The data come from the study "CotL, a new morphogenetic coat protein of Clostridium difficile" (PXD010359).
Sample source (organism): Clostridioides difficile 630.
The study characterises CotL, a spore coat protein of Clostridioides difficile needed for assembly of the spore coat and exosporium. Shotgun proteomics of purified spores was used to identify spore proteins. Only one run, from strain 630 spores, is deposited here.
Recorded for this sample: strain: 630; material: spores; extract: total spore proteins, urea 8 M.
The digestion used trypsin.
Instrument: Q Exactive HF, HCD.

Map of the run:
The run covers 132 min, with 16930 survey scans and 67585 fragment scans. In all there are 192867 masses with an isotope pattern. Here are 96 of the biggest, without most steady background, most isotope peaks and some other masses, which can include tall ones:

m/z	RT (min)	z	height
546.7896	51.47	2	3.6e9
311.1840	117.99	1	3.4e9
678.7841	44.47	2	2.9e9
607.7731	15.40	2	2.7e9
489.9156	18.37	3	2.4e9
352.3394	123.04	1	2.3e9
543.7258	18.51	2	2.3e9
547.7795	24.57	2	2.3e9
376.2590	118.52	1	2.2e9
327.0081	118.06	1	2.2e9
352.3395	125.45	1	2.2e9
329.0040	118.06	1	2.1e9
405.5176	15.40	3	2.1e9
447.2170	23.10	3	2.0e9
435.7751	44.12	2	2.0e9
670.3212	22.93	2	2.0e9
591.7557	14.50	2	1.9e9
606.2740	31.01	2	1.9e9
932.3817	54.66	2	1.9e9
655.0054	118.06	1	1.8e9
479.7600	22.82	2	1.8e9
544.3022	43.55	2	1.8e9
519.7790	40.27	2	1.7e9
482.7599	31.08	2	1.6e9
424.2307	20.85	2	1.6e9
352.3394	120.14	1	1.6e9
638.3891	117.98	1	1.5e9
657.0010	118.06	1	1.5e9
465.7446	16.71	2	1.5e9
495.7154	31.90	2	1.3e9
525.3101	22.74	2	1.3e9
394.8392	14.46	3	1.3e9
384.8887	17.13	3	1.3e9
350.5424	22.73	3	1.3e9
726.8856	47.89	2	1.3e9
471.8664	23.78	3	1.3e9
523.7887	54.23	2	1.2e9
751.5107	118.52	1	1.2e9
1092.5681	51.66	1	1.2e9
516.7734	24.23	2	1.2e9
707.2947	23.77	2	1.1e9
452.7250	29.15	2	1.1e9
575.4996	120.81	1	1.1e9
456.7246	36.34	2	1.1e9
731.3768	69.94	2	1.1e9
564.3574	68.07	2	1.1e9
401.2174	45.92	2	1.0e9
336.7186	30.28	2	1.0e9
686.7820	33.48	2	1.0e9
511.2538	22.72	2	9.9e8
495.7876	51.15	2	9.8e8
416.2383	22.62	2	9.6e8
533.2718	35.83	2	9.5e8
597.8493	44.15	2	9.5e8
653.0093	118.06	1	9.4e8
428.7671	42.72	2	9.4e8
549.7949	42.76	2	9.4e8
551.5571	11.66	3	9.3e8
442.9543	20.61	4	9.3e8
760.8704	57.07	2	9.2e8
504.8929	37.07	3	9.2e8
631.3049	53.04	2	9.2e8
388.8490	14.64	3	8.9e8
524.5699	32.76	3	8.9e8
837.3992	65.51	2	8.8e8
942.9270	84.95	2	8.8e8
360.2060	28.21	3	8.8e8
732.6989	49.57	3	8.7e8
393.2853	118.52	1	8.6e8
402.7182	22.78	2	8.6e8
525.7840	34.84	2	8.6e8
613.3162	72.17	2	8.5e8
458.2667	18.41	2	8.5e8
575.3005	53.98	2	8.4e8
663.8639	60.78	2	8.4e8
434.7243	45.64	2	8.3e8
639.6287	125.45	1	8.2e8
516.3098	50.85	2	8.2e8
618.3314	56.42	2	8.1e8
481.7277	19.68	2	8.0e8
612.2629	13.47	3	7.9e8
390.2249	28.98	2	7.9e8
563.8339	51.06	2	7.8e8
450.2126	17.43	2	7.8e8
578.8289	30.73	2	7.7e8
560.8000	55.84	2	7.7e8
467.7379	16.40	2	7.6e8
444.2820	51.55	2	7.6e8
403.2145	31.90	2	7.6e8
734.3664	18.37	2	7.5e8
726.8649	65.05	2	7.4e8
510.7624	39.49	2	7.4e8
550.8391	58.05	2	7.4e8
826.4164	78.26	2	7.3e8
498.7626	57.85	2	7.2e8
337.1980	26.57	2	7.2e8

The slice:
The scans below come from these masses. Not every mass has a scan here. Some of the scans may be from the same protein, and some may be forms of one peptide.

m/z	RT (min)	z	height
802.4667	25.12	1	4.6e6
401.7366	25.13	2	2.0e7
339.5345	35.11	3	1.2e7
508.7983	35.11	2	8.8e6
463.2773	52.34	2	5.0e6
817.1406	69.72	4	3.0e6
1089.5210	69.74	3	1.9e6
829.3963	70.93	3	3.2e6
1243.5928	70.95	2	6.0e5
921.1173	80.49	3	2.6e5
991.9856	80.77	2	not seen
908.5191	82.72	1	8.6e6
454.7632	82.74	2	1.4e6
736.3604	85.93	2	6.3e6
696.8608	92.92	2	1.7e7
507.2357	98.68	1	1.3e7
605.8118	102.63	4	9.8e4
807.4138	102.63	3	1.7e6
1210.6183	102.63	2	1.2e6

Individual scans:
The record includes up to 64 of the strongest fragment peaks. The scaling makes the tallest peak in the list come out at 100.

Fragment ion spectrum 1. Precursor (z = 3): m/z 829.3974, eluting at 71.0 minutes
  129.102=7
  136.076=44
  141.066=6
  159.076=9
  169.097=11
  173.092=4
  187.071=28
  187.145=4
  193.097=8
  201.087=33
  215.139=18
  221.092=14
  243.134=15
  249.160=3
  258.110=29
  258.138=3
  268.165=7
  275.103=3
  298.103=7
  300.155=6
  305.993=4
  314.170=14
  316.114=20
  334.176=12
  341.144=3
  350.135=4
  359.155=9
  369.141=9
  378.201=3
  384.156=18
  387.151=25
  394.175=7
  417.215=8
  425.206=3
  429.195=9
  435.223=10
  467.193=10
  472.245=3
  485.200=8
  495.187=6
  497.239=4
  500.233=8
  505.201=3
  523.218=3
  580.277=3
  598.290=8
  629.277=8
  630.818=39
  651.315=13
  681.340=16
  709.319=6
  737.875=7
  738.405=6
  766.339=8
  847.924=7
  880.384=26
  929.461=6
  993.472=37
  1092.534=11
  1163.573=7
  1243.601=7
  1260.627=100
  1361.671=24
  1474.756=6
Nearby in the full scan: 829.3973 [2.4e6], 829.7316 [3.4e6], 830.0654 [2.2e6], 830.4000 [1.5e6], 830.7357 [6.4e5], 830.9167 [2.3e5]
Peaks accounted for:
y3 +C(+57.02)SK 394.175
y4 +E 523.218
y5 +K 651.315
y6 +D 766.339
y7 +N 880.384
y8 +I 993.472
y8^2+ 497.239
y9 +V 1092.534
y10 +A 1163.573
y11 +P 1260.627
y11^2+ 630.818
y12 +T 1361.671
y12^2+ 681.340
y13 +L 1474.756
y13^2+ 737.875
y15^2+ +GY 847.924
y16^2+ +Y 929.461
b2 +AD 187.071
b3 +A 258.110
b4 +E 387.151
b5 +L 500.233
b6 +E 629.277
y1-H2O 129.102
y11-NH3 1243.601
b4-H2O 369.141
a2 159.076
a4 359.155
internal PA 169.097
internal AE-CO 173.092
internal LT-CO 187.145
internal YG-CO 193.097
internal AE 201.087
internal LT 215.139
internal YG 221.092
internal EL 243.134
internal PAV 268.165
internal DAE-H2O 298.103
internal AEL 314.170
internal DAE 316.114
internal GYL 334.176
internal EYG 350.135
internal YLT 378.201
internal YGY 384.156
internal DAEL 429.195
internal GYLT 435.223
immonium Y 136.076
Top hit: ADAELEYGYLTPAVINDKEC(+57.02)SK (0.99)
From: Peptidase, M20D family (CD630_10860, Q18AU1)

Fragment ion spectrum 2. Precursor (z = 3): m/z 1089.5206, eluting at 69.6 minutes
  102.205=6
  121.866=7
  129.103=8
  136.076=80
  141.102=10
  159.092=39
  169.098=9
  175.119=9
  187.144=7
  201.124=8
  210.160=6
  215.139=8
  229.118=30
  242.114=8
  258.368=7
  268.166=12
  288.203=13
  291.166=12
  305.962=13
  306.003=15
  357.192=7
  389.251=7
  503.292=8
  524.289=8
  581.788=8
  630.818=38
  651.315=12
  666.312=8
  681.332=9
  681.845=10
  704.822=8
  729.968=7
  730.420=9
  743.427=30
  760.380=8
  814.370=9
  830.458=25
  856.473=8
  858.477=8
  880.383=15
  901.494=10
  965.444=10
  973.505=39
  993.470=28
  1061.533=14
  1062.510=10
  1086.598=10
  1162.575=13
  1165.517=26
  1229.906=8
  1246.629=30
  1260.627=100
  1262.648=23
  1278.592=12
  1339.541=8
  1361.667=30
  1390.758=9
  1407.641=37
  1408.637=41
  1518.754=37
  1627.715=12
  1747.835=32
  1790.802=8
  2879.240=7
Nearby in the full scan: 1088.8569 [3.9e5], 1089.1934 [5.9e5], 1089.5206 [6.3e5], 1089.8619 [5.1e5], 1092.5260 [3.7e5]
Peaks accounted for:
y5 651.315
y7 +ND 880.383
y8 +I 993.470
y11 +PAV 1260.627
y11^2+ 630.818
y12 +T 1361.667
y12^2+ 681.332
b9 965.444
b11 +AE 1165.517
b12 +L 1278.592
b13 +E 1407.641
b15 +YG 1627.715
b15^2+ 814.370
b16 +Y 1790.802
y1-H2O 129.103
b3-H2O 242.114
internal PAV 268.166
immonium Y 136.076
b13 isotope 1408.637
Top hit: STAEAYRADAELEYGYLTPAVINDKEC(+57.02)SK as its M+2 isotope (0.90)
From: Peptidase, M20D family (CD630_10860, Q18AU1)

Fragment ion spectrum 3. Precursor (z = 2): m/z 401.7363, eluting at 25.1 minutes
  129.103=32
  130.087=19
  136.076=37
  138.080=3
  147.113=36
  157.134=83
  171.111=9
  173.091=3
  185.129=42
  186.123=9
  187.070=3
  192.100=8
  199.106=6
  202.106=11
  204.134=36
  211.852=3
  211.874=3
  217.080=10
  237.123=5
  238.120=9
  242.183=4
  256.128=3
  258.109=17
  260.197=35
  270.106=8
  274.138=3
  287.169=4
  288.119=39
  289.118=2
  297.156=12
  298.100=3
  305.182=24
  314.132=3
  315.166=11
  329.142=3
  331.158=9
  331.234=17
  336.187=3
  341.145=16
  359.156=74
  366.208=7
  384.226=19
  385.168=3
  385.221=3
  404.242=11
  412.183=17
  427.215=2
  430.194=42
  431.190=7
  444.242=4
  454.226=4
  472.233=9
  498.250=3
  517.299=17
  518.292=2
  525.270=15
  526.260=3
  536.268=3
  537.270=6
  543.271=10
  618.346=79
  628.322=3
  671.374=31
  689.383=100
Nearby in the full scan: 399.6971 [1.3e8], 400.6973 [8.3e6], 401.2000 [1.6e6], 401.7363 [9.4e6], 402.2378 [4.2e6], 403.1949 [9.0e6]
Peaks accounted for:
y1 +K 147.113
y2 +I 260.197
y3 +A 331.234
y5 +DA 517.299
y6 +T 618.346
y7 +A 689.383
b2 +IA 185.129
y1-H2O 129.103
y1-NH3 130.087
y7-H2O 671.374
y7-H2O^2+ 336.187
b5-H2O 454.226
b6-H2O 525.270
a2 157.134
internal AT 173.091
internal DA 187.070
internal TD 217.080
internal DAA 258.109
internal ATD 288.119
internal ATDA 359.156
Top hit: IATDAAIK (0.95)
From: Peptidase, M20D family (CD630_10860, Q18AU1)

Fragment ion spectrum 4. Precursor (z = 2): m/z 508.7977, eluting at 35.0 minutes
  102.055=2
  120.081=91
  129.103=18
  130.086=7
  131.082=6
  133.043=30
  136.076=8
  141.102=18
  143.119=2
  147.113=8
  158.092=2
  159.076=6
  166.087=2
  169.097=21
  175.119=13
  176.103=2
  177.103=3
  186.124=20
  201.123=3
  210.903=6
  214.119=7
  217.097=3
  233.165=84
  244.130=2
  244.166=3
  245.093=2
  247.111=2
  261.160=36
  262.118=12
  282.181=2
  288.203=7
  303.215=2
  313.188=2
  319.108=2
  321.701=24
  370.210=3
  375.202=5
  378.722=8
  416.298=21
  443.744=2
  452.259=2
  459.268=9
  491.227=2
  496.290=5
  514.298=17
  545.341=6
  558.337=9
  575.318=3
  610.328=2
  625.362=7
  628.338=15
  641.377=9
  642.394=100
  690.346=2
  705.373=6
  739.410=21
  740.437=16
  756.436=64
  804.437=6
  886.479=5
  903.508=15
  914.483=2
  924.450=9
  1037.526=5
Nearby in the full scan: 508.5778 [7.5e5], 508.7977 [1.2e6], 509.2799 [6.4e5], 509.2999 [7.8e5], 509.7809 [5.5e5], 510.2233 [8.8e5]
Peaks accounted for:
y1 +K 147.113
y2 +R 303.215
y3 +L 416.298
y4 +E 545.341
y5 +P 642.394
y5^2+ 321.701
y6 +N 756.436
y6^2+ 378.722
y7 +F 903.508
y7^2+ 452.259
b2 +LF 261.160
b3 +N 375.202
y1-H2O 129.103
y1-NH3 130.086
y5-NH3 625.362
y5-NH3^2+ 313.188
y6-NH3 739.410
y6-NH3^2+ 370.210
y7-NH3 886.479
y7-NH3^2+ 443.744
a2 233.165
internal FN 262.118
internal PELR 496.290
immonium E 102.055
immonium F 120.081
Top hit: LFNPELRK (0.99)
From: Peptidase, M20D family (CD630_10860, Q18AU1)

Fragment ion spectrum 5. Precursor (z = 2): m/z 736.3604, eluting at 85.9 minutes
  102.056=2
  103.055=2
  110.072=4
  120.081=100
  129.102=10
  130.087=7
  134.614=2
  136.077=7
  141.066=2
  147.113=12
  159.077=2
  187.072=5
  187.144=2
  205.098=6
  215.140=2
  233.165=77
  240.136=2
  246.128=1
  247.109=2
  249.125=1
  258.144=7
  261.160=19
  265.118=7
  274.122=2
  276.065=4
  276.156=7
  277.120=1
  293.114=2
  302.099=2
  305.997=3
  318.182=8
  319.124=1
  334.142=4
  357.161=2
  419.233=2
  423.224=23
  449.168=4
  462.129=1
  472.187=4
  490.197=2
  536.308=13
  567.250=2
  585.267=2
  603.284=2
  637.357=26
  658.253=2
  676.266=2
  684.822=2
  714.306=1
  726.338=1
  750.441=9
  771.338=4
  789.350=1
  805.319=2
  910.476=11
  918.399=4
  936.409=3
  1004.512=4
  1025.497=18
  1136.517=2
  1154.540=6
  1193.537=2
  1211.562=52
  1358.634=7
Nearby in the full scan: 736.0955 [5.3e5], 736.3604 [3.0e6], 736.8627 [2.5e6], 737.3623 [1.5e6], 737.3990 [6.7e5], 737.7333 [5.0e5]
Peaks accounted for:
y1 +K 147.113
y2 +E 276.156
y3 +F 423.224
y4 +L 536.308
y5 +T 637.357
y6 +I 750.441
y7 +C(+57.02) 910.476
y8 +D 1025.497
y9 +E 1154.540
y10 +G 1211.562
y11 +F 1358.634
b2 +LF 261.160
b3 +G 318.182
b8 936.409
y1-H2O 129.102
y1-NH3 130.087
y2-H2O 258.144
b8-H2O 918.399
a2 233.165
internal GE-CO 159.077
internal GE 187.072
internal IT-CO 187.144
internal FG 205.098
internal IT 215.140
internal C(+57.02)I-CO 246.128
internal FE-CO 249.125
internal C(+57.02)I 274.122
internal DC(+57.02) 276.065
internal FE 277.120
internal GED 302.099
internal FGE 334.142
internal FGED 449.168
internal GEDC(+57.02) 462.129
internal DC(+57.02)IT 490.197
immonium E 102.056
immonium F 120.081
Top hit: LFGEDC(+57.02)ITLFEK (0.99)
From: Peptidase, M20D family (CD630_10860, Q18AU1)

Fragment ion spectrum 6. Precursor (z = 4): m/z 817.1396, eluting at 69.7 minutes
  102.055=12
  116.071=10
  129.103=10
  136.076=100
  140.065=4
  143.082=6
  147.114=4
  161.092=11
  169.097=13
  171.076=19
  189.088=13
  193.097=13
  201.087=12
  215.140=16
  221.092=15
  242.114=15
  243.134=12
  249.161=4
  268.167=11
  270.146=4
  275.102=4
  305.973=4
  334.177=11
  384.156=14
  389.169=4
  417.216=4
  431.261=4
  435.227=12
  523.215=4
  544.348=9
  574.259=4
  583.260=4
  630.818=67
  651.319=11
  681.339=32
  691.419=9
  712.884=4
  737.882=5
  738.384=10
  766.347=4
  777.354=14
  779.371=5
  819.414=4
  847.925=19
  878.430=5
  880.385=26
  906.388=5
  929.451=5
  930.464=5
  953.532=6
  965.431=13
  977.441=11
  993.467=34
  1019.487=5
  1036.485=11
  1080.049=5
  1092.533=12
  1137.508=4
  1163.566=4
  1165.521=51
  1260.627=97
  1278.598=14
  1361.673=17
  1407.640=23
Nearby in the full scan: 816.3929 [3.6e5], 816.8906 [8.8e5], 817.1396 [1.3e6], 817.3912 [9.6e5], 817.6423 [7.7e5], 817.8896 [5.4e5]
Peaks accounted for:
y1 +K 147.114
y4 +EC(+57.02)S 523.215
y5 +K 651.319
y6 +D 766.347
y7 +N 880.385
y8 +I 993.467
y9 +V 1092.533
y10 +A 1163.566
y11 +P 1260.627
y11^2+ 630.818
y12 +T 1361.673
y12^2+ 681.339
y13^2+ +L 737.882
y14^2+ +Y 819.414
y15^2+ +G 847.925
y16^2+ +Y 929.451
b2 +ST 189.088
b4 +AE 389.169
b7 +AYR 779.371
b9 +AD 965.431
b11 +AE 1165.521
b11^2+ 583.260
b12 +L 1278.598
b13 +E 1407.640
y1-H2O 129.103
b2-H2O 171.076
b3-H2O 242.114
b11-H2O^2+ 574.259
a2 161.092
internal PA 169.097
internal YG-CO 193.097
internal AE 201.087
internal LT 215.140
internal YG 221.092
internal EL 243.134
internal PAV 268.167
internal TPA 270.146
internal GYL 334.177
internal YGY 384.156
internal GYLT 435.227
immonium E 102.055
immonium Y 136.076
y13^2+ isotope 738.384
Top hit: STAEAYRADAELEYGYLTPAVINDKEC(+57.02)SK as its M+1 isotope (0.99)
From: Peptidase, M20D family (CD630_10860, Q18AU1)

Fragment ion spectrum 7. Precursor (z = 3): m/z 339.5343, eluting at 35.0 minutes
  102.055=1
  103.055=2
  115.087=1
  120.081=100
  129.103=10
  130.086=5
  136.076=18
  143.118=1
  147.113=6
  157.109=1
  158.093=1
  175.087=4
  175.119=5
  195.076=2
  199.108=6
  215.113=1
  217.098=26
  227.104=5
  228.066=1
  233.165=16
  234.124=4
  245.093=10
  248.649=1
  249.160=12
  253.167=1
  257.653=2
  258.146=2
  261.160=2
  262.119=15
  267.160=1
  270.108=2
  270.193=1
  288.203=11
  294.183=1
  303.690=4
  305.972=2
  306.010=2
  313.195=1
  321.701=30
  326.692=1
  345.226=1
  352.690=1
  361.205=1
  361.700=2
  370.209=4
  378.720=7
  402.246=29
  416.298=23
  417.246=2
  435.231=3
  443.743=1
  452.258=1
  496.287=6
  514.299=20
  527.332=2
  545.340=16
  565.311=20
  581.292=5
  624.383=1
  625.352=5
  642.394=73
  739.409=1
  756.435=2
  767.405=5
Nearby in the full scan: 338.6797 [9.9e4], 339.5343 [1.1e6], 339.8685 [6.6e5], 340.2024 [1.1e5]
The same neutral mass as scan 4, in a different charge state and at about the same time. Shared peaks include that scan's y1, y3, y4, y5, y5^2+, y6, y6^2+ and y7^2+.
Peaks accounted for:
y1 +K 147.113
y3 +LR 416.298
y4 +E 545.340
y5 +P 642.394
y5^2+ 321.701
y6 +N 756.435
y6^2+ 378.720
y7^2+ +F 452.258
b2 +LF 261.160
y1-H2O 129.103
y1-NH3 130.086
y4-H2O 527.332
y5-H2O 624.383
y6-NH3 739.409
y6-NH3^2+ 370.209
y7-NH3^2+ 443.743
a2 233.165
internal PE-CO 199.108
internal PE 227.104
internal FN-CO 234.124
internal FN 262.119
internal LR 270.193
internal PELR 496.287
immonium E 102.055
immonium F 120.081
Top hit: LFNPELRK (0.99)
From: Peptidase, M20D family (CD630_10860, Q18AU1)

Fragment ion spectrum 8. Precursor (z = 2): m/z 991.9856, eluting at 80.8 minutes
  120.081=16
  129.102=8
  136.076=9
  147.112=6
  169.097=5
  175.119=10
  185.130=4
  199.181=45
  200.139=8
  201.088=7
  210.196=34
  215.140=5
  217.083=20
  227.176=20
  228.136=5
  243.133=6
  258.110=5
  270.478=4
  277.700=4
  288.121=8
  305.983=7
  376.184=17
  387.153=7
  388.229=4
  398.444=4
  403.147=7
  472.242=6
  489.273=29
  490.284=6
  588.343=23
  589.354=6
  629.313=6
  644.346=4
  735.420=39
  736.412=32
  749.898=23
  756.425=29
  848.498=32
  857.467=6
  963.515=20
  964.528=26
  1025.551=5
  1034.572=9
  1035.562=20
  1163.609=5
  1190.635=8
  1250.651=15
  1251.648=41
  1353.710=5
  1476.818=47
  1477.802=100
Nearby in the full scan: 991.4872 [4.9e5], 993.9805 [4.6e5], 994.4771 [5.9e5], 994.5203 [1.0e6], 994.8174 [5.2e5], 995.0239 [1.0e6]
Peaks accounted for:
y1 +K 147.112
y3 +ND 376.184
y4 +I 489.273
y5 +V 588.343
y7 +PA 756.425
y8 +T 857.467
y11 +GYL 1190.635
y12 +Y 1353.710
b3 +ADA 258.110
b4 +E 387.153
y1-H2O 129.102
y4-NH3 472.242
immonium Y 136.076
Top hit: ADAELEYGYLTPAVINDK as its M+1 isotope (0.90)
From: Peptidase, M20D family (CD630_10860, Q18AU1)

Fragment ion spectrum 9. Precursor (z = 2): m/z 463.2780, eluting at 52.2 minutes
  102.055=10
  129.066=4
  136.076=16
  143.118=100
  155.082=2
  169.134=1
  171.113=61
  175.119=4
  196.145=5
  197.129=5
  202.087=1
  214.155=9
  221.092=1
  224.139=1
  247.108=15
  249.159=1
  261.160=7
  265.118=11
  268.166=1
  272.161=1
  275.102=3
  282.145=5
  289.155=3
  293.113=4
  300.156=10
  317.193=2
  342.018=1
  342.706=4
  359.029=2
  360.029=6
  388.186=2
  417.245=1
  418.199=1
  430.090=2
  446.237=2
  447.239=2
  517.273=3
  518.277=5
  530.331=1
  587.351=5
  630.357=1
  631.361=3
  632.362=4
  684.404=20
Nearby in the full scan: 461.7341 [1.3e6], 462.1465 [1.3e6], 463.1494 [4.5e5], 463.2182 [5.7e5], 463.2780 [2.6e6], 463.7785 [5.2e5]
Peaks accounted for:
y1 +R 175.119
y3 +LE 417.245
y4 +I 530.331
y5 +G 587.351
y6 +P 684.404
y6^2+ 342.706
b2-H2O 224.139
a2 214.155
immonium E 102.055
Top hit: QIPGILER (0.90)
From: Peptidase, M20D family (CD630_10860, Q18AU1)

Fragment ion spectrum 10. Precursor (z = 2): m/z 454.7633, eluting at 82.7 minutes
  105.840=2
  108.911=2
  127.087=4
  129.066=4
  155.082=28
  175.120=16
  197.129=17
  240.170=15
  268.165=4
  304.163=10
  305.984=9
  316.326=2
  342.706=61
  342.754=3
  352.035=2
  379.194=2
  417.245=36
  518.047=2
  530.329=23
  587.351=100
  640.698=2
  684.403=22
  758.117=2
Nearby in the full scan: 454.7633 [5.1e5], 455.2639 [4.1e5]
Compared with scan 9, this peptide measures about 17.03 Da lighter. The peaks in common include scan 9's y1, y3, y4, y5, y6 and y6^2+.
Peaks accounted for:
y1 +R 175.120
y2 +E 304.163
y3 +L 417.245
y4 +I 530.329
y5 +G 587.351
y6 +P 684.403
y6^2+ 342.706
b4 379.194
a2 197.129
internal PG-CO 127.087
internal PG 155.082
internal IPG 268.165
Top hit: (-17.03)-QIPGILER (0.99)
From: Peptidase, M20D family (CD630_10860, Q18AU1)

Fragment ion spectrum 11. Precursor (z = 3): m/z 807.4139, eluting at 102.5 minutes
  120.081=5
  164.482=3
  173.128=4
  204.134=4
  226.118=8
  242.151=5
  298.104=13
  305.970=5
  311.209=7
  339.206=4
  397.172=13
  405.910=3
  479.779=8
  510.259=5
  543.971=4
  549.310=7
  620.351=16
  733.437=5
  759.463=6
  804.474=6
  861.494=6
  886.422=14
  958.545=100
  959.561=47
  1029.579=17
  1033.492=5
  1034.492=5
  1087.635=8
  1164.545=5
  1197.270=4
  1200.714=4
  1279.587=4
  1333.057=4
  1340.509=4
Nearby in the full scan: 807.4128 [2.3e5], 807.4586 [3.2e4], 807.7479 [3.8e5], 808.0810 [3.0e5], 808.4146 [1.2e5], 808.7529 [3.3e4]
Peaks accounted for:
y5 549.310
y6 +A 620.351
y7 +L 733.437
y8 +A 804.474
y9 +G 861.494
y10 +P 958.545
y10^2+ 479.779
y11 +A 1029.579
b9 886.422
b10 +F 1033.492
b11 +M 1164.545
a2 173.128
internal APG 226.118
internal GAL 242.151
internal IAPG 339.206
immonium F 120.081
b10 isotope 1034.492
Top hit: VTGAEDLAEFMNIAPGALAFVGAR (0.90)
From: Peptidase, M20D family (CD630_10860, Q18AU1)

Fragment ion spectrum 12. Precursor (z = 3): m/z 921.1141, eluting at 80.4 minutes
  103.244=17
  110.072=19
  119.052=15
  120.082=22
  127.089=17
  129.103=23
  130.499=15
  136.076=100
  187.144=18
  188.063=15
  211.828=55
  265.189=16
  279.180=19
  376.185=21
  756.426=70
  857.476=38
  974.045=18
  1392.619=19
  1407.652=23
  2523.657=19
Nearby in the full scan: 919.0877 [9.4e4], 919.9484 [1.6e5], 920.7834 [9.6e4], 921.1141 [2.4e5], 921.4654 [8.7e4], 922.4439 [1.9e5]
Peaks accounted for:
y3 +NDK 376.185
y7 756.426
y8 +T 857.476
b13 1407.652
y1-H2O 129.103
immonium Y 136.076
Top hit: STAEAYRADAELEYGYLTPAVINDK as its M+1 isotope (0.60)
From: Peptidase, M20D family (CD630_10860, Q18AU1), if the peptide is right

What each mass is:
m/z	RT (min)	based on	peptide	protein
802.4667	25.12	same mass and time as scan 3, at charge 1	IATDAAIK	Peptidase, M20D family (Q18AU1)
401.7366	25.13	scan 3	IATDAAIK	Peptidase, M20D family (Q18AU1)
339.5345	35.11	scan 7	LFNPELRK	Peptidase, M20D family (Q18AU1)
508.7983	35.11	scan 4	LFNPELRK	Peptidase, M20D family (Q18AU1)
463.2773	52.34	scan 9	QIPGILER	Peptidase, M20D family (Q18AU1)
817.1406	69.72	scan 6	STAEAYRADAELEYGYLTPAVINDKEC(+57.02)SK as its M+1 isotope	Peptidase, M20D family (Q18AU1)
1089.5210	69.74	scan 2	STAEAYRADAELEYGYLTPAVINDKEC(+57.02)SK as its M+2 isotope	Peptidase, M20D family (Q18AU1)
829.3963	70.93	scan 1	ADAELEYGYLTPAVINDKEC(+57.02)SK	Peptidase, M20D family (Q18AU1)
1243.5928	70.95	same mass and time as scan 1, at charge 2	ADAELEYGYLTPAVINDKEC(+57.02)SK	Peptidase, M20D family (Q18AU1)
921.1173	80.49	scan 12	STAEAYRADAELEYGYLTPAVINDK as its M+1 isotope (uncertain)	Peptidase, M20D family (Q18AU1), if the peptide is right
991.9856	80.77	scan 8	ADAELEYGYLTPAVINDK as its M+1 isotope	Peptidase, M20D family (Q18AU1)
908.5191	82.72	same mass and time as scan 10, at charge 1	(-17.03)-QIPGILER	Peptidase, M20D family (Q18AU1)
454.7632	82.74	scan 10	(-17.03)-QIPGILER	Peptidase, M20D family (Q18AU1)
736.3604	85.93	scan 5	LFGEDC(+57.02)ITLFEK	Peptidase, M20D family (Q18AU1)
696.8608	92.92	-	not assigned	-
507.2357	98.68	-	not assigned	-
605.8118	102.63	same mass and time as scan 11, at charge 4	VTGAEDLAEFMNIAPGALAFVGAR	Peptidase, M20D family (Q18AU1)
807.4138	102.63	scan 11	VTGAEDLAEFMNIAPGALAFVGAR	Peptidase, M20D family (Q18AU1)
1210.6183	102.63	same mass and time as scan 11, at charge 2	VTGAEDLAEFMNIAPGALAFVGAR	Peptidase, M20D family (Q18AU1)

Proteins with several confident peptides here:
- Scans 1, 2, 3, 4, 5, 6, 7, 8, 9, 10 and 11: 8 peptides of Peptidase, M20D family (CD630_10860, Q18AU1). These scans cover residues 257-272 and 276-348 of its 387 residues. Scan 12 may belong here too.